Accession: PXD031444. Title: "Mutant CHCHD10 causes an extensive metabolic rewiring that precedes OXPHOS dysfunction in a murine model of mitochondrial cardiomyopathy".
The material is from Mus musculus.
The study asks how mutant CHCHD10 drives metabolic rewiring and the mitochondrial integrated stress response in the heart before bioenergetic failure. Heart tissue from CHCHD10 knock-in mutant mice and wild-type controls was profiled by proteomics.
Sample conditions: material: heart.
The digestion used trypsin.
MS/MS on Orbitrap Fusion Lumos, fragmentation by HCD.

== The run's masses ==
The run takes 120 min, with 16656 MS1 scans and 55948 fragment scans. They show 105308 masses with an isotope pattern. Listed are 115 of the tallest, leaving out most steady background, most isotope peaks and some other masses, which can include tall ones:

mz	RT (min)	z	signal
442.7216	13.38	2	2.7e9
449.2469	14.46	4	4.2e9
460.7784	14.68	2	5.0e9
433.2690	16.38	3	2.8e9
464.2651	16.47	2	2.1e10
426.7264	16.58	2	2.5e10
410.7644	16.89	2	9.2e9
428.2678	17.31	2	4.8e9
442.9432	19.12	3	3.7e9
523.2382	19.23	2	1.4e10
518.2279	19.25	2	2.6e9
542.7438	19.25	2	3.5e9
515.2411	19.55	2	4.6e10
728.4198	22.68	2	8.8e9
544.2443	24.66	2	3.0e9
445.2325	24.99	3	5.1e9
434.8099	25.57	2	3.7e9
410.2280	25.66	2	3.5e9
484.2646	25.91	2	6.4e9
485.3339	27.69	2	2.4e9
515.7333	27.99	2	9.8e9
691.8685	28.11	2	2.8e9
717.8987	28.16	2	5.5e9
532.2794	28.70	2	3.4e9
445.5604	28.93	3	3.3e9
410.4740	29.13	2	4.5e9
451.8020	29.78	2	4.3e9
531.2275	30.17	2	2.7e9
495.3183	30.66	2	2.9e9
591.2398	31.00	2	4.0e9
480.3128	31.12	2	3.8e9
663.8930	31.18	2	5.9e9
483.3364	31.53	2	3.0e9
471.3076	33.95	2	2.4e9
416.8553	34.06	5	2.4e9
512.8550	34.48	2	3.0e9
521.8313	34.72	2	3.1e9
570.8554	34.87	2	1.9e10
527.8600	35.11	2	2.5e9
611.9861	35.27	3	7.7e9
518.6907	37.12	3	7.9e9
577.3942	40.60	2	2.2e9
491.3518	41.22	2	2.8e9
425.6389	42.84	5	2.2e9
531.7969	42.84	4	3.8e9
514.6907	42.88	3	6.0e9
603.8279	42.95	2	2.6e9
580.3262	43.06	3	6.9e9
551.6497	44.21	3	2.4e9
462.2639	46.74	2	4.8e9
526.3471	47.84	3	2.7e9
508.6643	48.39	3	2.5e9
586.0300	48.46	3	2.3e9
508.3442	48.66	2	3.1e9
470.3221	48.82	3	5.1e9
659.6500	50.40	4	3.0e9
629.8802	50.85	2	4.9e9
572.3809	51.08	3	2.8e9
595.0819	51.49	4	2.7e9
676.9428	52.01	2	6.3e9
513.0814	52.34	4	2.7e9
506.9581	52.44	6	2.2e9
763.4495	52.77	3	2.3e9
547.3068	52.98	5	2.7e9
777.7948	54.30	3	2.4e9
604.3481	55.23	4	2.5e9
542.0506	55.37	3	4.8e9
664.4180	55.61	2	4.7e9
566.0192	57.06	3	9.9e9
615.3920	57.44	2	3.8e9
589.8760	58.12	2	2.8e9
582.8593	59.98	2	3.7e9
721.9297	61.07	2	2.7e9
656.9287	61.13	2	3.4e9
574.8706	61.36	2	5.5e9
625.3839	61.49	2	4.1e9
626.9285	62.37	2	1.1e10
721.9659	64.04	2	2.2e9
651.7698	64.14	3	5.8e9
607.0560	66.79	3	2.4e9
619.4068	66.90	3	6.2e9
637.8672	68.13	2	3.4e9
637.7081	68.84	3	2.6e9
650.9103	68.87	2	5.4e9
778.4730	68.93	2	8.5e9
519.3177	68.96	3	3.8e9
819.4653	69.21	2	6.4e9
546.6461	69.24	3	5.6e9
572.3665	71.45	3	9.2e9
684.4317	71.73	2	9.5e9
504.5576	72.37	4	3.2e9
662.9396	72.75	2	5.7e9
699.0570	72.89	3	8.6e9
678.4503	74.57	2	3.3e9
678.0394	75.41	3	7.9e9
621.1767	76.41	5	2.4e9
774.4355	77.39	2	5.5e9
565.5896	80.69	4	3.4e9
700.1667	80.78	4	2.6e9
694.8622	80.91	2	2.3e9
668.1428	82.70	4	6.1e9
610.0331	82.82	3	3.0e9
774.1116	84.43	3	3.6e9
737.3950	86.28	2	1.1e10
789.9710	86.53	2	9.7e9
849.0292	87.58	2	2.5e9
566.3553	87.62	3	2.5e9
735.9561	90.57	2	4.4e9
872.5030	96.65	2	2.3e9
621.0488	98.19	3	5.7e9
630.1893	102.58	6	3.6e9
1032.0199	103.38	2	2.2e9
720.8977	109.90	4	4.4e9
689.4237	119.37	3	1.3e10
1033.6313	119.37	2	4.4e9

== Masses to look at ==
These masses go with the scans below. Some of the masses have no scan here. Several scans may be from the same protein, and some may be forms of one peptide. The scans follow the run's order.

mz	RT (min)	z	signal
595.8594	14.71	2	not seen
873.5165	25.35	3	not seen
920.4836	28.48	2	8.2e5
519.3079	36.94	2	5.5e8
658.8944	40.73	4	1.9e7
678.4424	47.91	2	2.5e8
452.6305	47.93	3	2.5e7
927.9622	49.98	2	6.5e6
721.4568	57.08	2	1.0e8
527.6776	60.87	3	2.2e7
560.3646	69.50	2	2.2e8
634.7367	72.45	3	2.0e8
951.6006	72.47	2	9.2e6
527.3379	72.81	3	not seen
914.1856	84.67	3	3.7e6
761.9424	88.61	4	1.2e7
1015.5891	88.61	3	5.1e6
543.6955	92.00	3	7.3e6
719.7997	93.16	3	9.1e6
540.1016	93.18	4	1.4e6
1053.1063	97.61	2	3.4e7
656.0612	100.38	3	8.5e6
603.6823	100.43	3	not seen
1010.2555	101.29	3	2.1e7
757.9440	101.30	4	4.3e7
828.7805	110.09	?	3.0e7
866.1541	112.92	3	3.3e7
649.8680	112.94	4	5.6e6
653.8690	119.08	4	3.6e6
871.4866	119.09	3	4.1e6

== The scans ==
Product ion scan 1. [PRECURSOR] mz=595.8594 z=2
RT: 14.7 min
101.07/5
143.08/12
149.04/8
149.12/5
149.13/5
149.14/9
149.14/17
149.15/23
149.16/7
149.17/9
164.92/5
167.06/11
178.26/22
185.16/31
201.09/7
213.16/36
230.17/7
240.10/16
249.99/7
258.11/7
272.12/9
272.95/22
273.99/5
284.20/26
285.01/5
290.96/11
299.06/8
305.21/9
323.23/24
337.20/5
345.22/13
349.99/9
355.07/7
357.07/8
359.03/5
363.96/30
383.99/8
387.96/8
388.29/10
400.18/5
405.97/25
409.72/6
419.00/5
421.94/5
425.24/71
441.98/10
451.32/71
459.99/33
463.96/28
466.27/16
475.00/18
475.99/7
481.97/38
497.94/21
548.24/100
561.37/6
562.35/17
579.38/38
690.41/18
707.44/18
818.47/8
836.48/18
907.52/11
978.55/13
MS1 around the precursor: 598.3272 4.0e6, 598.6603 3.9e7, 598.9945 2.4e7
Assignments:
mz,ion
451.32,y(1) +K[TMTpro]
579.38,y(2) +Q
707.44,y(3) +Q
836.48,y(4) +E
907.52,y(5) +A
978.55,y(6) +A
213.16,b(2) +LV
284.20,b(3) +A
561.37,y(2)-H2O
562.35,y(2)-NH3
690.41,y(3)-NH3
818.47,y(4)-H2O
466.27,b(5)-H2O
185.16,a(2)
272.12,int AAE
400.18,int AAEQ
101.07,Q immonium
305.21,cleaved tag
Candidate: LVAAEQQK[TMTpro]
Est. probability: 99%
Competing matches: n/a
Source protein: Mitochondrial import inner membrane translocase subunit Tim8 B (Timm8b, P62077)

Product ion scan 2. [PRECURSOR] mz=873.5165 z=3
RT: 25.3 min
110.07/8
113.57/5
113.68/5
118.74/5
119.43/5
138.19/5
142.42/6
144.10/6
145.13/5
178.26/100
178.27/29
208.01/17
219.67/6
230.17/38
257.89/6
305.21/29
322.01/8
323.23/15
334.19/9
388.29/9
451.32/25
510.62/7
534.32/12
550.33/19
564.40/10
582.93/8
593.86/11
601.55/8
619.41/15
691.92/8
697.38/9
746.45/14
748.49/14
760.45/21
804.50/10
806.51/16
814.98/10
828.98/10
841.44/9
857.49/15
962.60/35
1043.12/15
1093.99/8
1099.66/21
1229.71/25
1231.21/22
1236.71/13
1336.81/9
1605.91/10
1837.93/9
Assignments:
mz,ion
451.32,y(1) +K[TMTpro]
564.40,y(2) +L
806.51,y(4) +NQ
962.60,y(6) +GV
1099.66,y(7) +H
550.33,y(7)²⁺
1236.71,y(8) +H
1043.12,y(13)²⁺
534.32,b(3) +[TMTpro]-GAT
697.38,b(4) +Y
593.86,b(6)²⁺ +GK[TMTpro]
691.92,b(8)²⁺ +PV
760.45,b(9)²⁺ +H
828.98,b(10)²⁺ +H
857.49,b(11)²⁺ +G
334.19,int PVH
110.07,H immonium
305.21,cleaved tag
Candidate: [TMTpro]-GATYGK[TMTpro]PVHHGVNQLK[TMTpro]
Est. probability: 99%
Competing matches: n/a
Source protein: Large ribosomal subunit protein eL15 (Rpl15, Q9CZM2)

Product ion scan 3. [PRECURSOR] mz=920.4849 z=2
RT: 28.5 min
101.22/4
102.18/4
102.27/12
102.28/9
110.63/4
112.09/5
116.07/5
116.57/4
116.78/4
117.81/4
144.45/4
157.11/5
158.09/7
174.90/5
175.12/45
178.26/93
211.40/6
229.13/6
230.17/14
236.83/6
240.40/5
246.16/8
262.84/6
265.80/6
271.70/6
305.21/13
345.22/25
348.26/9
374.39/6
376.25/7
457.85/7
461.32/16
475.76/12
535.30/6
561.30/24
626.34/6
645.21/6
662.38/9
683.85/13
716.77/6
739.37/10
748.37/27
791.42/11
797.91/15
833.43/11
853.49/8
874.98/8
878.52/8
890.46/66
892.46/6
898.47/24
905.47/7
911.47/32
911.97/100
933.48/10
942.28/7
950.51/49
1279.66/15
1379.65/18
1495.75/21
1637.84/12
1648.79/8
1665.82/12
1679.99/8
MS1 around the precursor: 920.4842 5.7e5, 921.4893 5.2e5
Assignments:
mz,ion
175.12,y(1) +R
246.16,y(2) +A
345.22,y(3) +V
561.30,y(5) +SE
890.46,y(8) +VTE
1379.65,y(12)
461.32,b(1) +[TMTpro]-R
950.51,b(5)
1279.66,b(8) +VTE
683.85,b(9)²⁺ +S
1495.75,b(10) +E
748.37,b(10)²⁺
797.91,b(11)²⁺ +V
833.43,b(12)²⁺ +A
157.11,y(1)-H2O
158.09,y(1)-NH3
229.13,y(2)-NH3
933.48,b(5)-NH3
739.37,b(10)-H2O²⁺
911.47,p-H2O²⁺
911.97,p-NH3²⁺
112.09,R-NH3 immonium
305.21,cleaved tag
Candidate: [TMTpro]-RLC[Carbamidomethyl]TDVTESEVAR
Est. probability: 99%
Competing matches: n/a
Source protein: Mitochondrial-processing peptidase subunit beta (Pmpcb, Q9CXT8)

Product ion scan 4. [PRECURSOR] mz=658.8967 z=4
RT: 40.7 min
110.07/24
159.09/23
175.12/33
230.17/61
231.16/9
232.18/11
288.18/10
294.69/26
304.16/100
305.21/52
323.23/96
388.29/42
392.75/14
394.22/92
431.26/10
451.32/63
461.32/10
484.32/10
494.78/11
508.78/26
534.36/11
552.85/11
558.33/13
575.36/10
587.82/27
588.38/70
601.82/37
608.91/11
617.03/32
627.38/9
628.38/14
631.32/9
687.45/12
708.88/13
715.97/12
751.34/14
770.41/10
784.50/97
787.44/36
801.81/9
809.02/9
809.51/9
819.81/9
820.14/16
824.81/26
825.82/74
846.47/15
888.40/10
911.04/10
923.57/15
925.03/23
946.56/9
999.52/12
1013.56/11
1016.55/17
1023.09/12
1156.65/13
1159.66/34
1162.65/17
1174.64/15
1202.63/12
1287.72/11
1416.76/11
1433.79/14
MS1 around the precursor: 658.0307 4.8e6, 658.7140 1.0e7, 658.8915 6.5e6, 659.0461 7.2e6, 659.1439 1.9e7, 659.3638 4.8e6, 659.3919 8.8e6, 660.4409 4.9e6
Assignments:
mz,ion
451.32,y(1) +K[TMTpro]
588.38,y(2) +H
294.69,y(2)²⁺
687.45,y(3) +V
784.50,y(4) +P
392.75,y(4)²⁺
608.91,y(5)²⁺ +K[TMTpro]
715.97,y(7)²⁺ +IT
809.02,y(8)²⁺ +W
923.57,y(10)²⁺ +TQ
461.32,b(1) +[TMTpro]-R
231.16,b(1)²⁺
575.36,b(2) +N
288.18,b(2)²⁺
787.44,b(4) +PD
394.22,b(4)²⁺
1016.55,b(6) +TQ
508.78,b(6)²⁺
1202.63,b(7) +W
601.82,b(7)²⁺
1416.76,b(9) +IT
708.88,b(9)²⁺
925.03,b(10)²⁺ +K[TMTpro]
617.03,b(10)³⁺
1023.09,b(12)²⁺ +PV
558.33,b(2)-NH3
770.41,b(4)-NH3
999.52,b(6)-NH3
534.36,int TK[TMTpro]
110.07,H immonium
159.09,W immonium
305.21,cleaved tag
809.51,y(8)²⁺+i
Candidate: [TMTpro]-RNPDTQWITK[TMTpro]PVHK[TMTpro]
Est. probability: 99%
Competing matches: n/a
Source protein: Large ribosomal subunit protein eL15 (Rpl15, Q9CZM2)

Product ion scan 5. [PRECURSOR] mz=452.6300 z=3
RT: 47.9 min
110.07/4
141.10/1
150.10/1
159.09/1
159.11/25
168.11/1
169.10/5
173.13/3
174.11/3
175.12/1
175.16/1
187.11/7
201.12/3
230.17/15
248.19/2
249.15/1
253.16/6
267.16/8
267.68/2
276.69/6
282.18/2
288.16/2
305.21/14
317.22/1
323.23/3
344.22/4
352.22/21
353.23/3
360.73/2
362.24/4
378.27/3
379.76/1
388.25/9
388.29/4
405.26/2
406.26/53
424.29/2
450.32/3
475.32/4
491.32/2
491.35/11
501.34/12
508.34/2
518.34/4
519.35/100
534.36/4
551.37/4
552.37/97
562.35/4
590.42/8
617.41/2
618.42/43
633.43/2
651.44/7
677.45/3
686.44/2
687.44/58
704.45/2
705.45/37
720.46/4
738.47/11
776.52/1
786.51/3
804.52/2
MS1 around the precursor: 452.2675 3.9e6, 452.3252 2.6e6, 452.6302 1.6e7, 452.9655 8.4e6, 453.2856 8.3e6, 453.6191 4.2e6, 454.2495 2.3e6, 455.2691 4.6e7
Assignments:
mz,ion
552.37,y(2) +TK[TMTpro]
276.69,y(2)²⁺
651.44,y(3) +V
738.47,y(4) +S
406.26,b(1) +[TMTpro]-T
519.35,b(2) +L
618.42,b(3) +V
705.45,b(4) +S
804.52,b(5) +V
534.36,y(2)-H2O
267.68,y(2)-H2O²⁺
633.43,y(3)-H2O
317.22,y(3)-H2O²⁺
720.46,y(4)-H2O
360.73,y(4)-H2O²⁺
501.34,b(2)-H2O
687.44,b(4)-H2O
786.51,b(5)-H2O
378.27,a(1)
491.35,a(2)
590.42,a(3)
677.45,a(4)
776.52,a(5)
159.11,int VS-CO
169.10,int VS-H2O
173.13,int VT-CO
187.11,int VS
201.12,int VT
288.16,int SVT
305.21,cleaved tag
Candidate: [TMTpro]-TLVSVTK[TMTpro]
Est. probability: 99%
Competing matches: n/a
Source protein: Heat shock protein HSP 90-alpha (Hsp90aa1, P07901)

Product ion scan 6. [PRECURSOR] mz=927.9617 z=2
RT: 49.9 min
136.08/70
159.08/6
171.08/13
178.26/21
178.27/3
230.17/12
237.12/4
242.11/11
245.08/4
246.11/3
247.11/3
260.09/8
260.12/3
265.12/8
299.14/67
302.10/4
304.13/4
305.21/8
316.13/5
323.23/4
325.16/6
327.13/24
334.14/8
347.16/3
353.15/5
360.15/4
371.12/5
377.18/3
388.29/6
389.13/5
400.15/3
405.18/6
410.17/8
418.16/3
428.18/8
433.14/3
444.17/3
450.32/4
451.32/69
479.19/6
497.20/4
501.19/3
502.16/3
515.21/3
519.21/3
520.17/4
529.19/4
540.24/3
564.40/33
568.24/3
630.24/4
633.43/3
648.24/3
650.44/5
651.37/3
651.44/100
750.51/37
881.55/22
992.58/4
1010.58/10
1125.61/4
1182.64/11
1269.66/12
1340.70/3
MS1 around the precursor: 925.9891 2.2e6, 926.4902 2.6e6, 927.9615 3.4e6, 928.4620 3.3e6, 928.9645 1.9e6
Assignments:
mz,ion
451.32,y(1) +K[TMTpro]
564.40,y(2) +L
651.44,y(3) +S
750.51,y(4) +V
881.55,y(5) +M
1010.58,y(6) +E
1125.61,y(7) +D
1182.64,y(8) +G
1269.66,y(9) +S
1340.70,y(10) +A
327.13,b(2) +YY
428.18,b(3) +T
515.21,b(4) +S
633.43,y(3)-H2O
992.58,y(6)-H2O
410.17,b(3)-H2O
497.20,b(4)-H2O
568.24,b(5)-H2O
299.14,a(2)
159.08,int SA
237.12,int YT-CO
242.11,int TSA-H2O
245.08,int DE
246.11,int SAS
247.11,int YT-H2O
260.09,int SGD
260.12,int TSA
265.12,int YT
302.10,int GDE
347.16,int TSAS
389.13,int SGDE
433.14,int GDEM
136.08,Y immonium
305.21,cleaved tag
Candidate: YYTSASGDEMVSLK[TMTpro]
Est. probability: 99%
Competing matches: n/a
Source protein: Heat shock protein HSP 90-alpha (Hsp90aa1, P07901)

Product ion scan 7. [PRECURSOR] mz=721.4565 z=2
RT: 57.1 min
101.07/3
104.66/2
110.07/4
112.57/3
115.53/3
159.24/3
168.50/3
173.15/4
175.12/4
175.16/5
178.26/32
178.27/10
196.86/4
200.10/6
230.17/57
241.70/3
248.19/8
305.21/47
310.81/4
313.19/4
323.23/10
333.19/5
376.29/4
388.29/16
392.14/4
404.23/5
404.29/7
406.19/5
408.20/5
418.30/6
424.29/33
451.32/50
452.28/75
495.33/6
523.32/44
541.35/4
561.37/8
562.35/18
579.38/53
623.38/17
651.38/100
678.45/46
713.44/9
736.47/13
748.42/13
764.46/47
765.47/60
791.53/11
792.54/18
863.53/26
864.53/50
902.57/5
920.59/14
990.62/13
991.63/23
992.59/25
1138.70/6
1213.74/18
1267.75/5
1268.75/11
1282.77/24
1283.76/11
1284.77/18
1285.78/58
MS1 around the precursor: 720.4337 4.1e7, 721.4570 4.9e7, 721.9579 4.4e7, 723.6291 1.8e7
Assignments:
mz,ion
451.32,y(1) +K[TMTpro]
579.38,y(2) +Q
678.45,y(3) +V
791.53,y(4) +I
990.62,y(6) +AQ
452.28,b(1) +[TMTpro]-F
523.32,b(2) +A
651.38,b(3) +Q
764.46,b(4) +I
863.53,b(5) +V
561.37,y(2)-H2O
562.35,y(2)-NH3
902.57,y(5)-NH3
424.29,a(1)
495.33,a(2)
623.38,a(3)
736.47,a(4)
200.10,int AQ
313.19,int AQI
101.07,Q immonium
305.21,cleaved tag
Candidate: [TMTpro]-FAQIVQK[TMTpro]
Est. probability: 99%
Competing matches: n/a
Source protein: Mitochondrial import inner membrane translocase subunit Tim8 B (Timm8b, P62077)

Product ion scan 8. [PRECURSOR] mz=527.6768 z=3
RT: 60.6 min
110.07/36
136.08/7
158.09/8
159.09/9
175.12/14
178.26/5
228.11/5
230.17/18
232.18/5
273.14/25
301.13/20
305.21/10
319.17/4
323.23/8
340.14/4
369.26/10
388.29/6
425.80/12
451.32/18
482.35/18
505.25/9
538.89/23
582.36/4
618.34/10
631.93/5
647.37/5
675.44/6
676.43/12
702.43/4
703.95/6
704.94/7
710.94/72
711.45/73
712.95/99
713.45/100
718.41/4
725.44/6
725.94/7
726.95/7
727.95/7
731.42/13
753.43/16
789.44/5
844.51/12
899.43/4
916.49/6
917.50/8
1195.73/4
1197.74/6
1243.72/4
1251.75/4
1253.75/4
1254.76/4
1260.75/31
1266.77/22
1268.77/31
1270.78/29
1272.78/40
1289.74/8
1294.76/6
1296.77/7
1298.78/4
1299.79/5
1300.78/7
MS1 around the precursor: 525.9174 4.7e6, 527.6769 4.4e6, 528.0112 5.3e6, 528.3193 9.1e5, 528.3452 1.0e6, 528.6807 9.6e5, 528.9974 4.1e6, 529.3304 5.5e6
Assignments:
mz,ion
175.12,y(1) +R
319.17,y(3) +SG
505.25,y(4) +W
618.34,y(5) +L
731.42,y(6) +L
844.51,y(7) +I
369.26,b(1)²⁺ +[TMTpro]-K[TMTpro]
425.80,b(2)²⁺ +I
482.35,b(3)²⁺ +L
538.89,b(4)²⁺ +L
631.93,b(5)²⁺ +W
158.09,y(1)-NH3
159.09,W immonium
305.21,cleaved tag
Candidate: [TMTpro]-K[TMTpro]ILLWSGR
Est. probability: 99%
Competing matches: n/a
Source protein: Protein FAM162A (Fam162a, Q9D6U8)

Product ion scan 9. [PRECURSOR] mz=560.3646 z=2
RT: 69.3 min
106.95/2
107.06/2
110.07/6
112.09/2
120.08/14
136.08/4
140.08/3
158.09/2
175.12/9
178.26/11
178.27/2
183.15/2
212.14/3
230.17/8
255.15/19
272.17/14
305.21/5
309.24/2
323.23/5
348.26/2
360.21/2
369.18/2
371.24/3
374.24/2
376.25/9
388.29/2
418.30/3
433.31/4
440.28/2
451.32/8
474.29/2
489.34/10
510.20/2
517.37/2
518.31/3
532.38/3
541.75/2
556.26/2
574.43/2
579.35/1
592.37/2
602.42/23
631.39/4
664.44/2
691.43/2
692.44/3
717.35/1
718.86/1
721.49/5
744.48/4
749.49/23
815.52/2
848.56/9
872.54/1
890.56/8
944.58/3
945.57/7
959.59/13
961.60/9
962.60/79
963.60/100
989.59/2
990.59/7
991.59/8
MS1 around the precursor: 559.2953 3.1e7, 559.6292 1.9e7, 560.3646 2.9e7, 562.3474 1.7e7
Assignments:
mz,ion
175.12,y(1) +R
272.17,y(2) +P
371.24,y(3) +V
518.31,y(4) +F
631.39,y(5) +L
744.48,y(6) +L
376.25,b(1) +[TMTpro]-A
489.34,b(2) +L
602.42,b(3) +L
749.49,b(4) +F
848.56,b(5) +V
158.09,y(1)-NH3
255.15,y(2)-NH3
348.26,a(1)
574.43,a(3)
721.49,a(4)
374.24,int LLF
112.09,R-NH3 immonium
120.08,F immonium
305.21,cleaved tag
Candidate: [TMTpro]-ALLFVPR
Est. probability: 99%
Competing matches: n/a
Source protein: Heat shock protein HSP 90-alpha (Hsp90aa1, P07901)

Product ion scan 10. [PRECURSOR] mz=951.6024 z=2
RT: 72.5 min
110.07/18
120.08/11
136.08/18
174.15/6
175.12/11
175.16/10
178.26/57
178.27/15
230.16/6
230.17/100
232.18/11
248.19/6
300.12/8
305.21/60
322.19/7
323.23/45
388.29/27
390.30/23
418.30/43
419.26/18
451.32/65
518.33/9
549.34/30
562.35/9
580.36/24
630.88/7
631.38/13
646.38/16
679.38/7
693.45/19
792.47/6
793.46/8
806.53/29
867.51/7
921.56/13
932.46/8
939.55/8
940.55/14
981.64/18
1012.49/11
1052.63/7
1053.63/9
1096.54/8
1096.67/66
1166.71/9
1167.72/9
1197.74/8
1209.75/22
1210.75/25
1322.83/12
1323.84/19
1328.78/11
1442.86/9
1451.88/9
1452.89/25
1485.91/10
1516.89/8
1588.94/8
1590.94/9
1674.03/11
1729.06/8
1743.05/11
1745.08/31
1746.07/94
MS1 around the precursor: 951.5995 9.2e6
Assignments:
mz,ion
451.32,y(1) +K[TMTpro]
580.36,y(2) +E
693.45,y(3) +L
806.53,y(4) +I
921.56,y(5) +D
418.30,b(1) +[TMTpro]-I
549.34,b(2) +M
981.64,b(3) +K[TMTpro]
1096.67,b(4) +D
1209.75,b(5) +I
1322.83,b(6) +L
1451.88,b(7) +E
562.35,y(2)-H2O
390.30,a(1)
679.38,int MK[TMTpro]D
792.47,int MK[TMTpro]DI
305.21,cleaved tag
1210.75,b(5)+i
1323.84,b(6)+i
Candidate: [TMTpro]-IMK[TMTpro]DILEK[TMTpro]
Est. probability: 99%
Competing matches: n/a
Source protein: Heat shock protein HSP 90-alpha (Hsp90aa1, P07901)

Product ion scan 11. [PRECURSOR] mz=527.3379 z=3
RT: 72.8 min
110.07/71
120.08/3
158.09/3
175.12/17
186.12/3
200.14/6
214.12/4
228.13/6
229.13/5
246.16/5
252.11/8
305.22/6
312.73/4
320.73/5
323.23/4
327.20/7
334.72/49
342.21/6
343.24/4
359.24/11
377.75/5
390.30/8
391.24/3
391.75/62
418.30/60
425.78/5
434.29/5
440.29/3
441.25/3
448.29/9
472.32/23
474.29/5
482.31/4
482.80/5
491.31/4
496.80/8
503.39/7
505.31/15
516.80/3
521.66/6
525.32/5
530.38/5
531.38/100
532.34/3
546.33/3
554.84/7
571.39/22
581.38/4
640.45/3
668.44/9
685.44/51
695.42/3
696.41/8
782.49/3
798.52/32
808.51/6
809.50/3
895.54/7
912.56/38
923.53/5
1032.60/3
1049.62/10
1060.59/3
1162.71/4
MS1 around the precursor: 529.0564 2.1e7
Assignments:
mz,ion
175.12,y(1) +R
246.16,y(2) +A
359.24,y(3) +L
472.32,y(4) +I
571.39,y(5) +V
685.44,y(6) +N
798.52,y(7) +L
912.56,y(8) +N
1049.62,y(9) +H
525.32,y(9)²⁺
1162.71,y(10) +I
418.30,b(1) +[TMTpro]-L
531.38,b(2) +I
668.44,b(3) +H
334.72,b(3)²⁺
782.49,b(4) +N
391.75,b(4)²⁺
448.29,b(5)²⁺ +L
505.31,b(6)²⁺ +N
554.84,b(7)²⁺ +V
158.09,y(1)-NH3
229.13,y(2)-NH3
342.21,y(3)-NH3
895.54,y(8)-NH3
1032.60,y(9)-NH3
516.80,y(9)-NH3²⁺
496.80,b(6)-NH3²⁺
546.33,b(7)-NH3²⁺
390.30,a(1)
503.39,a(2)
640.45,a(3)
521.66,p-NH3³⁺
186.12,int NV-CO
200.14,int NL-CO
214.12,int NV
228.13,int NL
252.11,int HN
327.20,int LNV
440.29,int LNVI
441.25,int NLNV
110.07,H immonium
305.22,cleaved tag
Candidate: [TMTpro]-LIHNLNVILAR
Est. probability: 99%
Competing matches: n/a
Source protein: Alpha-2-macroglobulin receptor-associated protein (Lrpap1, P55302)

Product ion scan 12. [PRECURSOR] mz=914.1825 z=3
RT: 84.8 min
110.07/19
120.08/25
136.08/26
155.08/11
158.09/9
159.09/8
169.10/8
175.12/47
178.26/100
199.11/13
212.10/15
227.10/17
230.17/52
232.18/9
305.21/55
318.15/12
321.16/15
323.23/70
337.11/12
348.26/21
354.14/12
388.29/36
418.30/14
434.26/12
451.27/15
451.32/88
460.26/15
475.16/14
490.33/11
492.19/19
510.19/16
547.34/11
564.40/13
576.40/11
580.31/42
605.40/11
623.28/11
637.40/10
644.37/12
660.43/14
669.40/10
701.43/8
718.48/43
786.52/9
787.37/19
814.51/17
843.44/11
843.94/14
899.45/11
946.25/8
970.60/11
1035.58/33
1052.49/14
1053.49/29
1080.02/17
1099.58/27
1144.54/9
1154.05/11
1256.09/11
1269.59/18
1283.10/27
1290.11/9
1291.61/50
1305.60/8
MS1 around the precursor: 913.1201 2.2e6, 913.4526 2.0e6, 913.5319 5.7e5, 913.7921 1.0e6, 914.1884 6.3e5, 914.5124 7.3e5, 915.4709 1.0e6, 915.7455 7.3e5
Assignments:
mz,ion
451.32,y(1) +K[TMTpro]
669.40,y(3) +AM[Oxidation]
1099.58,y(7)
490.33,b(2) +K[TMTpro]G
701.43,b(4) +PN
814.51,b(5) +I
970.60,b(7) +VG
644.37,b(10)²⁺ +PYG
605.40,y(3)-CH4SO
1035.58,y(7)-CH4SO
786.52,a(5)
120.08,F immonium
136.08,Y immonium
305.21,cleaved tag
Candidate: K[TMTpro]GPNIVGPYGILQPFADAM[Oxidation]K[TMTpro]
Est. probability: 55%
Competing matches: [TMTpro]-KGPNIVGPYGILQPFADAM[Oxidation]K[TMTpro] (prob. 5%); something unlisted (prob. 40%)
Too few site-determining ions to place the modification firmly.
Source protein: NADH-ubiquinone oxidoreductase chain 1 (Mtnd1, P03888), if the peptide is right

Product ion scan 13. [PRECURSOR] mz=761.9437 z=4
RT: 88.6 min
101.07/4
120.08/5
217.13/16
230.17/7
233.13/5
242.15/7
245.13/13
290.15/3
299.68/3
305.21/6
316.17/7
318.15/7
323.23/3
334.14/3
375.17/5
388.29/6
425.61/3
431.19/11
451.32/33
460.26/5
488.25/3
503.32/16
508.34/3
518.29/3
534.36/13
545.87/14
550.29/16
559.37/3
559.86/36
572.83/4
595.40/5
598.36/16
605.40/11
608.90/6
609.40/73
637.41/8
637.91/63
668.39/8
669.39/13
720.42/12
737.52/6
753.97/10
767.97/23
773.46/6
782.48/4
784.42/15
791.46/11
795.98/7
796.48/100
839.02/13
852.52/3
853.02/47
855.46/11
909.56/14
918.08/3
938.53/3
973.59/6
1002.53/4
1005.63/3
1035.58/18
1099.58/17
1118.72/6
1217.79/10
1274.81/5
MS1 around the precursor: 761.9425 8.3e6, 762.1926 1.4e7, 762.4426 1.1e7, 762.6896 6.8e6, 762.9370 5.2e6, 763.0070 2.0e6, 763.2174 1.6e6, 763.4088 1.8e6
Assignments:
mz,ion
451.32,y(1) +K[TMTpro]
598.36,y(2) +M[Oxidation]
299.68,y(2)²⁺
669.39,y(3) +A
784.42,y(4) +D
855.46,y(5) +A
1002.53,y(6) +F
1099.58,y(7) +P
550.29,y(7)²⁺
737.52,b(1) +[TMTpro]-K[TMTpro]
1005.63,b(4) +GPN
503.32,b(4)²⁺
1118.72,b(5) +I
559.86,b(5)²⁺
1217.79,b(6) +V
609.40,b(6)²⁺
1274.81,b(7) +G
637.91,b(7)²⁺
767.97,b(9)²⁺ +PY
796.48,b(10)²⁺ +G
853.02,b(11)²⁺ +I
909.56,b(12)²⁺ +L
973.59,b(13)²⁺ +Q
534.36,y(2)-CH4SO
605.40,y(3)-CH4SO
720.42,y(4)-CH4SO
791.46,y(5)-CH4SO
938.53,y(6)-CH4SO
1035.58,y(7)-CH4SO
518.29,y(7)-CH4SO²⁺
217.13,int PF-CO
242.15,int LQ
245.13,int PF
316.17,int PFA
318.15,int GPY
334.14,int FAD
375.17,int GPYG
431.19,int PFAD
101.07,Q immonium
120.08,F immonium
305.21,cleaved tag
Candidate: [TMTpro]-K[TMTpro]GPNIVGPYGILQPFADAM[Oxidation]K[TMTpro]
Est. probability: 99%
Competing matches: n/a
Source protein: NADH-ubiquinone oxidoreductase chain 1 (Mtnd1, P03888)

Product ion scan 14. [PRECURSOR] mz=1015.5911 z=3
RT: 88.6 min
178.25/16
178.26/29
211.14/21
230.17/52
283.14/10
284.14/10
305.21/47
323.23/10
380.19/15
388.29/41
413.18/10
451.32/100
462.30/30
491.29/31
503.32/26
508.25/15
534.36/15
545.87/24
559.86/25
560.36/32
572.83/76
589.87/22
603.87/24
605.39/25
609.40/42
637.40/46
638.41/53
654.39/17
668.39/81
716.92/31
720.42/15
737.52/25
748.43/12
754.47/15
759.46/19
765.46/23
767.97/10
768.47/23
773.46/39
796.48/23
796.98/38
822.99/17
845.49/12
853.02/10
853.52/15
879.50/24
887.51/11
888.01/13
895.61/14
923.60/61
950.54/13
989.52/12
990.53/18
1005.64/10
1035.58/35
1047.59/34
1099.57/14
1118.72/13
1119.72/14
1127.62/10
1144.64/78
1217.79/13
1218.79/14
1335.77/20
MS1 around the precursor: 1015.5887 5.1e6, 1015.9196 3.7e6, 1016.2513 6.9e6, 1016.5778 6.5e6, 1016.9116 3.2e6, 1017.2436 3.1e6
The same neutral mass as scan 13, in a different charge state and at about the same time. Shared peaks include scan 13's b(5)²⁺, b(6), b(6)²⁺, b(9)²⁺, b(10)²⁺, b(11)²⁺, y(1) and y(7).
Assignments:
mz,ion
451.32,y(1) +K[TMTpro]
1099.57,y(7)
737.52,b(1) +[TMTpro]-K[TMTpro]
1005.64,b(4) +GPN
503.32,b(4)²⁺
1118.72,b(5) +I
559.86,b(5)²⁺
1217.79,b(6) +V
609.40,b(6)²⁺
767.97,b(9)²⁺ +GPY
796.48,b(10)²⁺ +G
853.02,b(11)²⁺ +I
534.36,y(2)-CH4SO
605.39,y(3)-CH4SO
720.42,y(4)-CH4SO
1035.58,y(7)-CH4SO
305.21,cleaved tag
560.36,b(5)²⁺+i
796.98,b(10)²⁺+i
853.52,b(11)²⁺+i
1119.72,b(5)+i
1218.79,b(6)+i
Candidate: [TMTpro]-K[TMTpro]GPNIVGPYGILQPFADAM[Oxidation]K[TMTpro]
Est. probability: 90%
Competing matches: n/a
Source protein: NADH-ubiquinone oxidoreductase chain 1 (Mtnd1, P03888)

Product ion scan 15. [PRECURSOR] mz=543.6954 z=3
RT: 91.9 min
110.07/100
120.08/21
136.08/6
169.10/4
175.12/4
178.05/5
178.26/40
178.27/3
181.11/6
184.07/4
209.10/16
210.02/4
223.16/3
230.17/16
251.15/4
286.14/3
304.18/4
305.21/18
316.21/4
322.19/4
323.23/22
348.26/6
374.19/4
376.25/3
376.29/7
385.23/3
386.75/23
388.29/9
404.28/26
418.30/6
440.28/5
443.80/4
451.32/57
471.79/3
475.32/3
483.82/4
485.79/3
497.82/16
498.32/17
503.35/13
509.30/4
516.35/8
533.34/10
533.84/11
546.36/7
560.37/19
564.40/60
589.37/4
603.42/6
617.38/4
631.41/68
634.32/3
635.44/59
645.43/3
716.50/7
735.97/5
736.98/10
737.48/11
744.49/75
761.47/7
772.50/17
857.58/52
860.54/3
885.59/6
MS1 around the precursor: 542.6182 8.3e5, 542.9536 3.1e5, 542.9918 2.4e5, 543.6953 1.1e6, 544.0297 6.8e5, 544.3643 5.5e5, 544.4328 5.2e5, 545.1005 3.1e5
Assignments:
mz,ion
451.32,y(1) +K[TMTpro]
564.40,y(2) +L
635.44,y(3) +A
772.50,y(4) +H
386.75,y(4)²⁺
885.59,y(5) +L
404.28,b(1) +[TMTpro]-V
503.35,b(2) +V
560.37,b(3) +G
631.41,b(4) +A
744.49,b(5) +L
857.58,b(6) +L
497.82,b(7)²⁺ +H
533.34,b(8)²⁺ +A
376.29,a(1)
603.42,a(4)
716.50,a(5)
181.11,int HA-CO
209.10,int HA
223.16,int LH-CO
251.15,int LH
322.19,int LHA
110.07,H immonium
305.21,cleaved tag
498.32,b(7)²⁺+i
533.84,b(8)²⁺+i
Candidate: [TMTpro]-VVGALLHALK[TMTpro]
Est. probability: 99%
Competing matches: n/a
Source protein: Protein 4.2 (Epb42, P49222)

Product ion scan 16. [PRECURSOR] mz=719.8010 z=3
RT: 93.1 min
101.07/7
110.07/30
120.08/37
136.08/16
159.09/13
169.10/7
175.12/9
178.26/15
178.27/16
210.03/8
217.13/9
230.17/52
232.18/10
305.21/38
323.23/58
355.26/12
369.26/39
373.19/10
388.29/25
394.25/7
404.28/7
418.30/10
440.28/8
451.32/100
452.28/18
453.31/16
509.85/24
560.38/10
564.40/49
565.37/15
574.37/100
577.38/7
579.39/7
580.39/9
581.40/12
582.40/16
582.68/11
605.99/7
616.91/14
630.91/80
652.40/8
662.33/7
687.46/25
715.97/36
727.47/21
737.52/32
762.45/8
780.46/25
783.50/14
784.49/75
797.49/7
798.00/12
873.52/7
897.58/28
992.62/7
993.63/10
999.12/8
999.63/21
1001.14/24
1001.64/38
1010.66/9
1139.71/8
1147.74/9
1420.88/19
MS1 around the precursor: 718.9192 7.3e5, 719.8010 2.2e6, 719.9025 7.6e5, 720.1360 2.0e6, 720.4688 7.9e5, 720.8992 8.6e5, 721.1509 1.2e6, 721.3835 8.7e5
Assignments:
mz,ion
451.32,y(1) +K[TMTpro]
564.40,y(2) +L
727.47,y(3) +Y
784.49,y(4) +G
897.58,y(5) +L
1010.66,y(6) +L
1139.71,y(7) +E
1420.88,y(10) +PAL
737.52,b(1) +[TMTpro]-K[TMTpro]
369.26,b(1)²⁺
453.31,b(3)²⁺ +PA
509.85,b(4)²⁺ +L
1147.74,b(5) +E
574.37,b(5)²⁺
630.91,b(6)²⁺ +L
687.46,b(7)²⁺ +L
715.97,b(8)²⁺ +G
797.49,b(9)²⁺ +Y
993.63,y(6)-NH3
565.37,b(5)-H2O²⁺
169.10,int PA
136.08,Y immonium
305.21,cleaved tag
798.00,b(9)²⁺+i
Candidate: [TMTpro]-K[TMTpro]PALELLGYLK[TMTpro]
Est. probability: 99%
Competing matches: n/a
Source protein: Small ribosomal subunit protein mS29 (Dap3, Q9ER88)

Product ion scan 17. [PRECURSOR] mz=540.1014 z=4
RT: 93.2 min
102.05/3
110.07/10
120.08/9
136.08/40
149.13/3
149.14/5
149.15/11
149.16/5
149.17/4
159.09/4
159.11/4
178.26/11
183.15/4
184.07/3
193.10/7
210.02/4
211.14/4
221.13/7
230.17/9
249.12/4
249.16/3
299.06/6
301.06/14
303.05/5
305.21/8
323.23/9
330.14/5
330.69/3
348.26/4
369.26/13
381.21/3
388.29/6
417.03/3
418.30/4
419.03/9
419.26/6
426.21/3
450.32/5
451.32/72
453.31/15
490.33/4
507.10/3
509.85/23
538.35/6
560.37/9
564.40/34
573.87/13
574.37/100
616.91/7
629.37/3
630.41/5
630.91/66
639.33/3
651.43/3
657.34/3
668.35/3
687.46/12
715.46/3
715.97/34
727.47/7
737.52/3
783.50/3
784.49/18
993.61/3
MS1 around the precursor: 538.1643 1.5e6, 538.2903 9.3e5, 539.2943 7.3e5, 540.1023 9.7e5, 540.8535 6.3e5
The same neutral mass as scan 16, in a different charge state and at about the same time. The peaks in common include scan 16's b(5)²⁺, b(6)²⁺, b(7)²⁺, b(8)²⁺, y(1), y(2), y(3) and y(4).
Assignments:
mz,ion
451.32,y(1) +K[TMTpro]
564.40,y(2) +L
727.47,y(3) +Y
784.49,y(4) +G
737.52,b(1) +[TMTpro]-K[TMTpro]
369.26,b(1)²⁺
453.31,b(3)²⁺ +PA
509.85,b(4)²⁺ +L
574.37,b(5)²⁺ +E
630.91,b(6)²⁺ +L
687.46,b(7)²⁺ +L
715.97,b(8)²⁺ +G
102.05,E immonium
136.08,Y immonium
305.21,cleaved tag
Candidate: [TMTpro]-K[TMTpro]PALELLGYLK[TMTpro]
Est. probability: 99%
Competing matches: n/a
Source protein: Small ribosomal subunit protein mS29 (Dap3, Q9ER88)

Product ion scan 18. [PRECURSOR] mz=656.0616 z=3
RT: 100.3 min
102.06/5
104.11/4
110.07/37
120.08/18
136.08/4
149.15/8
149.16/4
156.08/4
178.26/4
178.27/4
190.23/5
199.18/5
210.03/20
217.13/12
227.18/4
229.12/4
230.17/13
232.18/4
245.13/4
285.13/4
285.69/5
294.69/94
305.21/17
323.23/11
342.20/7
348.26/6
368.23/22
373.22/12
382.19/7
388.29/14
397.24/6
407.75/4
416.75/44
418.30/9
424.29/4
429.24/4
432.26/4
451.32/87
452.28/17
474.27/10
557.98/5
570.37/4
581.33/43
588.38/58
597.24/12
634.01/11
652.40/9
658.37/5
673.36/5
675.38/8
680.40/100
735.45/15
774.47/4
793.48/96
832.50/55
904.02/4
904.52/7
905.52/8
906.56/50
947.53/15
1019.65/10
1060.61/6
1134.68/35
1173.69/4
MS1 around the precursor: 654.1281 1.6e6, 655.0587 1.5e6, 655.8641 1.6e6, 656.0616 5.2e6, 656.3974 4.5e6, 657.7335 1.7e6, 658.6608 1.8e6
Assignments:
mz,ion
451.32,y(1) +K[TMTpro]
588.38,y(2) +H
294.69,y(2)²⁺
735.45,y(3) +F
368.23,y(3)²⁺
832.50,y(4) +P
416.75,y(4)²⁺
947.53,y(5) +D
474.27,y(5)²⁺
1060.61,y(6) +I
1173.69,y(7) +L
452.28,b(1) +[TMTpro]-F
581.33,b(2) +E
680.40,b(3) +V
793.48,b(4) +I
906.56,b(5) +L
1019.65,b(6) +I
1134.68,b(7) +D
570.37,y(2)-H2O
424.29,a(1)
652.40,a(3)
199.18,int IL-CO
217.13,int PF-CO
227.18,int IL
229.12,int EV
245.13,int PF
285.13,int FH
342.20,int EVI
382.19,int PFH
102.06,E immonium
110.07,H immonium
120.08,F immonium
305.21,cleaved tag
Candidate: [TMTpro]-FEVILIDPFHK[TMTpro]
Est. probability: 99%
Competing matches: n/a
Source protein: Large ribosomal subunit protein eL15 (Rpl15, Q9CZM2)

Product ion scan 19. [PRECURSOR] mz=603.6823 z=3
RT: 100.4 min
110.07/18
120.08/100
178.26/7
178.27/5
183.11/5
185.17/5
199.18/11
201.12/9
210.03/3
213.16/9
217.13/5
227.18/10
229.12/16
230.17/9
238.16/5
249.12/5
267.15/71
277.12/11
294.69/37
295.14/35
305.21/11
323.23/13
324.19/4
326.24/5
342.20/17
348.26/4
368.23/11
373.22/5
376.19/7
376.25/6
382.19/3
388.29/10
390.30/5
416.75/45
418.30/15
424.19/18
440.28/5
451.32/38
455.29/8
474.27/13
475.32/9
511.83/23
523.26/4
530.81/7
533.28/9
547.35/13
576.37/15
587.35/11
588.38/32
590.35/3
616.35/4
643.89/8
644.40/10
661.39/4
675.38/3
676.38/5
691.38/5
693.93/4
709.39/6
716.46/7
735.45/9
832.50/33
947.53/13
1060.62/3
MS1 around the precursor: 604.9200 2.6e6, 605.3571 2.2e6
Compared with scan 18, the neutral mass is about 157.14 Da lighter. Recurring here: scan 18's y(2)²⁺, y(3), y(3)²⁺, y(4), y(4)²⁺, y(5), y(5)²⁺ and y(6). Moved by the same mass: scan 18's b(1) to 295.14 (b(2) here), b(2) to 424.19 (b(3) here), b(3) to 523.26 (b(4) here).
Assignments:
mz,ion
451.32,y(1) +K[TMTpro]
588.38,y(2) +H
294.69,y(2)²⁺
735.45,y(3) +F
368.23,y(3)²⁺
832.50,y(4) +P
416.75,y(4)²⁺
947.53,y(5) +D
474.27,y(5)²⁺
1060.62,y(6) +I
530.81,y(6)²⁺
587.35,y(7)²⁺ +L
643.89,y(8)²⁺ +I
295.14,b(2) +FF
424.19,b(3) +E
523.26,b(4) +V
267.15,a(2)
185.17,int VI-CO
199.18,int IL-CO
201.12,int EV-CO
213.16,int VI
227.18,int IL
229.12,int EV
249.12,int FE-CO
277.12,int FE
324.19,int EVI-H2O
326.24,int VIL
342.20,int EVI
376.19,int FEV
382.19,int PFH
455.29,int EVIL
110.07,H immonium
120.08,F immonium
305.21,cleaved tag
644.40,y(8)²⁺+i
Candidate: FFEVILIDPFHK[TMTpro]
Est. probability: 99%
Competing matches: n/a
Source protein: Large ribosomal subunit protein eL15 (Rpl15, Q9CZM2)

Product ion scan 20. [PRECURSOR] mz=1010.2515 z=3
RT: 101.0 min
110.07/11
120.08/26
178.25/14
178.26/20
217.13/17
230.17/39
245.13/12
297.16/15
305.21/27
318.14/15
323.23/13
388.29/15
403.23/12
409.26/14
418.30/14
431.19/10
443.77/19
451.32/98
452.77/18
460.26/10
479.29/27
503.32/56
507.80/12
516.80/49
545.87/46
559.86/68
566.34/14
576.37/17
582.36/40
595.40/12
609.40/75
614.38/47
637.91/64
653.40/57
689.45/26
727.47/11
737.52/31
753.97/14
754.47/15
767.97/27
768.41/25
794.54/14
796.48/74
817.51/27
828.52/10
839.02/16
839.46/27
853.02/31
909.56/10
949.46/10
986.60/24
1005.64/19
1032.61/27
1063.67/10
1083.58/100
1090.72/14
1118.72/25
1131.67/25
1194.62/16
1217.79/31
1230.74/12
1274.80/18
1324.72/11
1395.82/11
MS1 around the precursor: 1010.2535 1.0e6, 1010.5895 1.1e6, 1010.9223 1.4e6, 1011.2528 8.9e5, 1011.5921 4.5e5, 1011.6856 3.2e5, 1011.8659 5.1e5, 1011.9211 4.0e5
Relative to scan 13, this peptide measures about 16.01 Da lighter. Shared peaks include scan 13's b(6)²⁺, b(7), b(7)²⁺, b(9)²⁺, b(10)²⁺, b(11)²⁺, b(12)²⁺ and y(1). Shifted by that mass: that scan's y(5) to 839.46, y(7) to 1083.58.
Assignments:
mz,ion
451.32,y(1) +K[TMTpro]
582.36,y(2) +M
653.40,y(3) +A
839.46,y(5) +AD
1083.58,y(7) +PF
1324.72,y(9) +LQ
737.52,b(1) +[TMTpro]-K[TMTpro]
794.54,b(2) +G
1005.64,b(4) +PN
503.32,b(4)²⁺
1118.72,b(5) +I
559.86,b(5)²⁺
1217.79,b(6) +V
609.40,b(6)²⁺
1274.80,b(7) +G
637.91,b(7)²⁺
767.97,b(9)²⁺ +PY
796.48,b(10)²⁺ +G
853.02,b(11)²⁺ +I
909.56,b(12)²⁺ +L
1194.62,y(8)-NH3
1090.72,a(5)
217.13,int PF-CO
245.13,int PF
318.14,int GPY
431.19,int PFAD
120.08,F immonium
305.21,cleaved tag
Candidate: [TMTpro]-K[TMTpro]GPNIVGPYGILQPFADAMK[TMTpro]
Est. probability: 99%
Competing matches: n/a
Source protein: NADH-ubiquinone oxidoreductase chain 1 (Mtnd1, P03888)

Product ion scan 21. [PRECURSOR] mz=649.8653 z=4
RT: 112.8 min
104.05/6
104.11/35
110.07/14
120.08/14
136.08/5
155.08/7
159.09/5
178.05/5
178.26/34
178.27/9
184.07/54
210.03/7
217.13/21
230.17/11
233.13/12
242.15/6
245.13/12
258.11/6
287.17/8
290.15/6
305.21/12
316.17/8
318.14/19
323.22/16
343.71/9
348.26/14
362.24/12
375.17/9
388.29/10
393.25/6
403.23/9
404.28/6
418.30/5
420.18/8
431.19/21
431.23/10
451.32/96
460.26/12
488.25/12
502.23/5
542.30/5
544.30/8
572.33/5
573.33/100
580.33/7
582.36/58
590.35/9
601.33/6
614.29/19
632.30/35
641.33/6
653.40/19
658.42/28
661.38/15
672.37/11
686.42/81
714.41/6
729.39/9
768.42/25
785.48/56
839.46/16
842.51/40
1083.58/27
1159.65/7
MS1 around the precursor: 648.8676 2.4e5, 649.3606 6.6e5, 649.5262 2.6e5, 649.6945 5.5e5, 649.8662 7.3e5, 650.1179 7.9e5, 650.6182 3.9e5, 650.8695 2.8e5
Compared with scan 20, the neutral mass is about 432.30 Da lighter. Shared peaks include that scan's y(1), y(2), y(3), y(5) and y(7). Moved by the same mass: scan 20's b(2) to 362.24 (b(1) here), b(4) to 573.33 (b(3) here), b(5) to 686.42 (b(4) here), b(6) to 785.48 (b(5) here), b(7) to 842.51 (b(6) here).
Assignments:
mz,ion
451.32,y(1) +K[TMTpro]
582.36,y(2) +M
653.40,y(3) +A
768.42,y(4) +D
839.46,y(5) +A
1083.58,y(7) +PF
542.30,y(7)²⁺
362.24,b(1) +[TMTpro]-G
573.33,b(3) +PN
686.42,b(4) +I
785.48,b(5) +V
842.51,b(6) +G
1159.65,b(9) +PYG
658.42,a(4)
155.08,int GP
217.13,int PF-CO
242.15,int LQ
245.13,int PF
258.11,int ADA
316.17,int PFA
318.14,int GPY
375.17,int GPYG
431.19,int PFAD
431.23,int PYGI
502.23,int PFADA
672.37,int PYGILQ
104.05,M immonium
120.08,F immonium
136.08,Y immonium
305.21,cleaved tag
Candidate: [TMTpro]-GPNIVGPYGILQPFADAMK[TMTpro]
Est. probability: 99%
Competing matches: n/a
Source protein: NADH-ubiquinone oxidoreductase chain 1 (Mtnd1, P03888)

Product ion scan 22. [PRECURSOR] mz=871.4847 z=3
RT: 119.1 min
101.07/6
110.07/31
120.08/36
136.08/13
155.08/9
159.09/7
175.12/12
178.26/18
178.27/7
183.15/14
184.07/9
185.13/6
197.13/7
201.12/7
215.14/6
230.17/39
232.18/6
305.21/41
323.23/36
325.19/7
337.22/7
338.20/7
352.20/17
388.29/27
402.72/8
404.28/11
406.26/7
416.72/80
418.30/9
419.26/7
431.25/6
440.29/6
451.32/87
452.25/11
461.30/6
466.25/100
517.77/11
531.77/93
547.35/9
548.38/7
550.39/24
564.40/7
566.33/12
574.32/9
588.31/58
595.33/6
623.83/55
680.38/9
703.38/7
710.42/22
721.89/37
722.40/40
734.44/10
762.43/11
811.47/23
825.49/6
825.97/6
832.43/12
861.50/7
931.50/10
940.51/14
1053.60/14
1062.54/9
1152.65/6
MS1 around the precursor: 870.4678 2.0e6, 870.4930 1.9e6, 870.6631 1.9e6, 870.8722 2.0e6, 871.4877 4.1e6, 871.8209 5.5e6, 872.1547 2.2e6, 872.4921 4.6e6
Assignments:
mz,ion
451.32,y(1) +K[TMTpro]
550.39,y(2) +V
710.42,y(3) +C[Carbamidomethyl]
811.47,y(4) +T
940.51,y(5) +E
1053.60,y(6) +L
1152.65,y(7) +V
419.26,b(1) +[TMTpro]-N
566.33,b(2) +F
703.38,b(3) +H
352.20,b(3)²⁺
832.43,b(4) +E
416.72,b(4)²⁺
931.50,b(5) +V
466.25,b(5)²⁺
1062.54,b(6) +M
531.77,b(6)²⁺
588.31,b(7)²⁺ +L
623.83,b(8)²⁺ +A
680.38,b(9)²⁺ +L
721.89,b(10)-H2O²⁺
185.13,int LA
197.13,int LT-H2O
201.12,int TV
215.14,int LT
110.07,H immonium
120.08,F immonium
305.21,cleaved tag
722.40,b(10)-H2O²⁺+i
Candidate: [TMTpro]-NFHEVMLALTVLETC[Carbamidomethyl]VK[TMTpro]
Est. probability: 99%
Competing matches: n/a
Source protein: Target of Myb1 membrane trafficking protein (Tom1, O88746)

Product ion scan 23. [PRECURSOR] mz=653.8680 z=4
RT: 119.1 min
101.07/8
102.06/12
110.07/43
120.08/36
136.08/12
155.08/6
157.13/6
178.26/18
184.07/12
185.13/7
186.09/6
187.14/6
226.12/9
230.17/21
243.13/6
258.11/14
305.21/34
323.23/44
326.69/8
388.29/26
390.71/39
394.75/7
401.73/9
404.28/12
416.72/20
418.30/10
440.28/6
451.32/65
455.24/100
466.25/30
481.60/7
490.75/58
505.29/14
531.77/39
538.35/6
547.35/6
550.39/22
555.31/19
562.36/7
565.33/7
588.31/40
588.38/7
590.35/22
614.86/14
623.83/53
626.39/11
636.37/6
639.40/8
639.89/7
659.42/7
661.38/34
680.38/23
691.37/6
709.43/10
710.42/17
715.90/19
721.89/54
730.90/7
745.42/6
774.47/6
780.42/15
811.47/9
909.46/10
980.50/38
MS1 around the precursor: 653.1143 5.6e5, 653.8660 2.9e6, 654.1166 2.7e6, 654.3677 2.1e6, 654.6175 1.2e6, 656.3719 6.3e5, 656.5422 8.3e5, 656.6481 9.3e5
Same neutral mass as scan 22, in a different charge state and at about the same time. Recurring here: scan 22's b(6)²⁺, b(7)²⁺, b(8)²⁺, b(9)²⁺, y(1), y(2), y(3) and y(4).
Assignments:
mz,ion
451.32,y(1) +K[TMTpro]
550.39,y(2) +V
710.42,y(3) +C[Carbamidomethyl]
811.47,y(4) +T
416.72,b(4)²⁺
466.25,b(5)²⁺ +V
531.77,b(6)²⁺ +M
588.31,b(7)²⁺ +L
623.83,b(8)²⁺ +A
680.38,b(9)²⁺ +L
730.90,b(10)²⁺ +T
721.89,b(10)-H2O²⁺
102.06,E immonium
110.07,H immonium
120.08,F immonium
305.21,cleaved tag
Candidate: [TMTpro]-NFHEVMLALTVLETC[Carbamidomethyl]VK[TMTpro]
Est. probability: 99%
Competing matches: n/a
Source protein: Target of Myb1 membrane trafficking protein (Tom1, O88746)

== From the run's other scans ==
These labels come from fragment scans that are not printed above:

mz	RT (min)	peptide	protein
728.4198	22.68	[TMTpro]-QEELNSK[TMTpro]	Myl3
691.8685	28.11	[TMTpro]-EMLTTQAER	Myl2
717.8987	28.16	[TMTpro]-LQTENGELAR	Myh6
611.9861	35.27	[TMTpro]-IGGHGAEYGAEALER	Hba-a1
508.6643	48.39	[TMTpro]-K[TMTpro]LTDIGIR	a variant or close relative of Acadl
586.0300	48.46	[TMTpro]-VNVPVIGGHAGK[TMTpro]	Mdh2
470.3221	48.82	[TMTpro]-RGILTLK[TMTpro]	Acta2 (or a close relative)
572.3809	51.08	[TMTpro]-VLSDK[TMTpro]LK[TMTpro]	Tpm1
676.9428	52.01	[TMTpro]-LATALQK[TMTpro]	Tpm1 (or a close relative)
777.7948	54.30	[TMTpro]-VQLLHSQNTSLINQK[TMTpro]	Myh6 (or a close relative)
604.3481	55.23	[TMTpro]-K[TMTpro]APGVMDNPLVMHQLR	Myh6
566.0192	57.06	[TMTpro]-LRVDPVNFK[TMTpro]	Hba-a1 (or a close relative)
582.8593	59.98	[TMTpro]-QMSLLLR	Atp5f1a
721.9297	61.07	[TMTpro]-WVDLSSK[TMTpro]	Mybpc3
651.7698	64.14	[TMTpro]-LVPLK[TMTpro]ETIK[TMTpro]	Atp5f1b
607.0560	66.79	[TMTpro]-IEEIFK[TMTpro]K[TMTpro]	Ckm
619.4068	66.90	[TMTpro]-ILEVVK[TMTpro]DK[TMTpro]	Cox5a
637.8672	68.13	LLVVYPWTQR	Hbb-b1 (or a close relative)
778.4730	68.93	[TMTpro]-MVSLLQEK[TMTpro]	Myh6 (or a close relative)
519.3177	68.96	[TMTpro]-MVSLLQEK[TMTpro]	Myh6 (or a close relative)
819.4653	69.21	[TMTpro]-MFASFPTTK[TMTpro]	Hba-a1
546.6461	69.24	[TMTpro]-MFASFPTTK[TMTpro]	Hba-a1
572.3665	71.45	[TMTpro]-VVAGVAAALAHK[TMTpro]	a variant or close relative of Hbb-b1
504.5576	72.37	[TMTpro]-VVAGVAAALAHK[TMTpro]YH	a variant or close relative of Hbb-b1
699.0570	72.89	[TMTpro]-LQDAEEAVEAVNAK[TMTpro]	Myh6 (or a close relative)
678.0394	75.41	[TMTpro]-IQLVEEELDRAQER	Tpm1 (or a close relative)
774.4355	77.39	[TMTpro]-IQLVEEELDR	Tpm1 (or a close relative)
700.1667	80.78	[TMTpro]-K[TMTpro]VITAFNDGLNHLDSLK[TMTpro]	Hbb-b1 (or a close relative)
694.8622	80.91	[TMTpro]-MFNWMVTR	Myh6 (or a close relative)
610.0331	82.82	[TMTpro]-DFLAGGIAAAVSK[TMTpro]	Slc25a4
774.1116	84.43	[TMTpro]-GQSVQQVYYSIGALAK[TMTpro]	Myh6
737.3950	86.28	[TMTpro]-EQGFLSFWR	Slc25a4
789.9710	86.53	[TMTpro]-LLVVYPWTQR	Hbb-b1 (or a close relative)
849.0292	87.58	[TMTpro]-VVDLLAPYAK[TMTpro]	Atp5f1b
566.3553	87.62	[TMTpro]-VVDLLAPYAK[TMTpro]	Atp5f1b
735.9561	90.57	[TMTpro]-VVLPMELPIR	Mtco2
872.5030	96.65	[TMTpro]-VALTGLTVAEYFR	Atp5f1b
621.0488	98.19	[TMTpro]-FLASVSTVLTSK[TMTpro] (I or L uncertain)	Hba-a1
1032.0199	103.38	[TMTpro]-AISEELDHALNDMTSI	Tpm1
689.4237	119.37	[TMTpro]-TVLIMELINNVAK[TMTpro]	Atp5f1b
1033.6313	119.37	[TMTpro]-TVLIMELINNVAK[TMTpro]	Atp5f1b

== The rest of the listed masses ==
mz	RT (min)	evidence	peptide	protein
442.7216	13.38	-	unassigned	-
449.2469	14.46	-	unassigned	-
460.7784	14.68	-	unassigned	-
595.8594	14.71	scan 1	LVAAEQQK[TMTpro]	Timm8b
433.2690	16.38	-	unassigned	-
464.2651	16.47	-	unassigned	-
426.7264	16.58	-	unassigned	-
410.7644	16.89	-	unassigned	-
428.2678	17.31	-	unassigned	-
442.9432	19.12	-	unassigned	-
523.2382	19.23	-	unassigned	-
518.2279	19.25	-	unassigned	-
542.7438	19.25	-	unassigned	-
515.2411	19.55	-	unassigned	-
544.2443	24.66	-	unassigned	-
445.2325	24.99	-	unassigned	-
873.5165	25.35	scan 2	[TMTpro]-GATYGK[TMTpro]PVHHGVNQLK[TMTpro]	Rpl15
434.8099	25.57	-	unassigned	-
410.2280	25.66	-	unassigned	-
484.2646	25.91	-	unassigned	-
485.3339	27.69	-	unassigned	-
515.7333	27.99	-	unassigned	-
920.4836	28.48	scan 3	[TMTpro]-RLC[Carbamidomethyl]TDVTESEVAR	Pmpcb
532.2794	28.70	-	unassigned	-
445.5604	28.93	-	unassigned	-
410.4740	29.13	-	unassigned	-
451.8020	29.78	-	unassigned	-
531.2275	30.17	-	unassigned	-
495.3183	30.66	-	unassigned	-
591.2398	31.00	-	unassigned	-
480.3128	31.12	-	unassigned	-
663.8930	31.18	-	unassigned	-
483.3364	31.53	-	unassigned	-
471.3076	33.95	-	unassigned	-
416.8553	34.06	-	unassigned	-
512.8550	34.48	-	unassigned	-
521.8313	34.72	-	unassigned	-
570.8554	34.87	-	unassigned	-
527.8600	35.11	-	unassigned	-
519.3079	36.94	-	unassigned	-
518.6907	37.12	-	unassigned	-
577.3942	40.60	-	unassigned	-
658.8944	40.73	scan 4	[TMTpro]-RNPDTQWITK[TMTpro]PVHK[TMTpro]	Rpl15
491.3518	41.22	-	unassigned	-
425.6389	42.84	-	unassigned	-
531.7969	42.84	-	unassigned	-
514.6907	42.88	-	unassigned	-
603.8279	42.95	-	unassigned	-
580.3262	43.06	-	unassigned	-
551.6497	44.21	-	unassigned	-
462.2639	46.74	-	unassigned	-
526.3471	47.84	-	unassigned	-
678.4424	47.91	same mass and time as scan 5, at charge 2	[TMTpro]-TLVSVTK[TMTpro]	Hsp90aa1
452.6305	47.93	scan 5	[TMTpro]-TLVSVTK[TMTpro]	Hsp90aa1
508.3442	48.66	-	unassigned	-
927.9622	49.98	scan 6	YYTSASGDEMVSLK[TMTpro]	Hsp90aa1
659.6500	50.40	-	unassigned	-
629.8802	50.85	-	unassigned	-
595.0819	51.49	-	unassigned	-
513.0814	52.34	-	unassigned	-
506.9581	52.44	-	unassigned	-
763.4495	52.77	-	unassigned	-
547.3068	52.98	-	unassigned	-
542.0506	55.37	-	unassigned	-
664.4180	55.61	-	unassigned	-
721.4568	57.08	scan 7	[TMTpro]-FAQIVQK[TMTpro]	Timm8b
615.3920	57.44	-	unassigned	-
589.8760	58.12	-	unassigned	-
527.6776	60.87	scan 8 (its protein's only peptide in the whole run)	[TMTpro]-K[TMTpro]ILLWSGR	Fam162a (rests on one peptide)
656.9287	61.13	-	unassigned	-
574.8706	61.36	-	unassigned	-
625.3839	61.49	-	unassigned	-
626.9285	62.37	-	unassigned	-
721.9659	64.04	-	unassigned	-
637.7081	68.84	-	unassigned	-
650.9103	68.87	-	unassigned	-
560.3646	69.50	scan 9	[TMTpro]-ALLFVPR	Hsp90aa1
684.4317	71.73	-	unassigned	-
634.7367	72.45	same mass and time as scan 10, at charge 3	[TMTpro]-IMK[TMTpro]DILEK[TMTpro]	Hsp90aa1
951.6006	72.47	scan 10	[TMTpro]-IMK[TMTpro]DILEK[TMTpro]	Hsp90aa1
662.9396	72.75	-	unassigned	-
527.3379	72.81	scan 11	[TMTpro]-LIHNLNVILAR	Lrpap1
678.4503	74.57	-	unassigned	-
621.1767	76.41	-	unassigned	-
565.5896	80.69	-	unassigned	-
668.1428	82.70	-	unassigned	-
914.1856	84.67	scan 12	K[TMTpro]GPNIVGPYGILQPFADAM[Oxidation]K[TMTpro] (uncertain)	Mtnd1, if the peptide is right
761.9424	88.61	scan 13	[TMTpro]-K[TMTpro]GPNIVGPYGILQPFADAM[Oxidation]K[TMTpro]	Mtnd1
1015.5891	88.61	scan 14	[TMTpro]-K[TMTpro]GPNIVGPYGILQPFADAM[Oxidation]K[TMTpro]	Mtnd1
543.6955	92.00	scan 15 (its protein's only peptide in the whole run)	[TMTpro]-VVGALLHALK[TMTpro]	Epb42 (rests on one peptide)
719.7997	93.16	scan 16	[TMTpro]-K[TMTpro]PALELLGYLK[TMTpro]	Dap3
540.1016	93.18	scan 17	[TMTpro]-K[TMTpro]PALELLGYLK[TMTpro]	Dap3
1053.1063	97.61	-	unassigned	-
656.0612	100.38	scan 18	[TMTpro]-FEVILIDPFHK[TMTpro]	Rpl15
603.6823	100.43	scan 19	FFEVILIDPFHK[TMTpro]	Rpl15
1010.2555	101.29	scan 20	[TMTpro]-K[TMTpro]GPNIVGPYGILQPFADAMK[TMTpro]	Mtnd1
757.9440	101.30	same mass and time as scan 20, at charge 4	[TMTpro]-K[TMTpro]GPNIVGPYGILQPFADAMK[TMTpro]	Mtnd1
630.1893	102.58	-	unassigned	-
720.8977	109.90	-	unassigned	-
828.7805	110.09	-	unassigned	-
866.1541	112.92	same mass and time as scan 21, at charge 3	[TMTpro]-GPNIVGPYGILQPFADAMK[TMTpro]	Mtnd1
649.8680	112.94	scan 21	[TMTpro]-GPNIVGPYGILQPFADAMK[TMTpro]	Mtnd1
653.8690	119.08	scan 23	[TMTpro]-NFHEVMLALTVLETC[Carbamidomethyl]VK[TMTpro]	Tom1
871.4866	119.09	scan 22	[TMTpro]-NFHEVMLALTVLETC[Carbamidomethyl]VK[TMTpro]	Tom1

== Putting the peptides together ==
- Scans 1 and 7: 2 peptides of Mitochondrial import inner membrane translocase subunit Tim8 B (Timm8b, P62077). These scans cover residues 15-22 and 74-80 of its 83 residues.
- Scans 2, 4, 18 and 19: 4 peptides of Large ribosomal subunit protein eL15 (Rpl15, Q9CZM2). These scans cover residues 78-93, 129-140 and 144-157 of its 204 residues.
- Scans 5, 6, 9 and 10: 4 peptides of Heat shock protein HSP 90-alpha (Hsp90aa1, P07901). These scans cover residues 340-346, 466-479, 541-547 and 575-582 of its 733 residues.
- Scans 13, 14, 20 and 21: 2 peptides of NADH-ubiquinone oxidoreductase chain 1 (Mtnd1, P03888). These scans cover residues 35-54 of its 318 residues. Scan 12 may belong here too.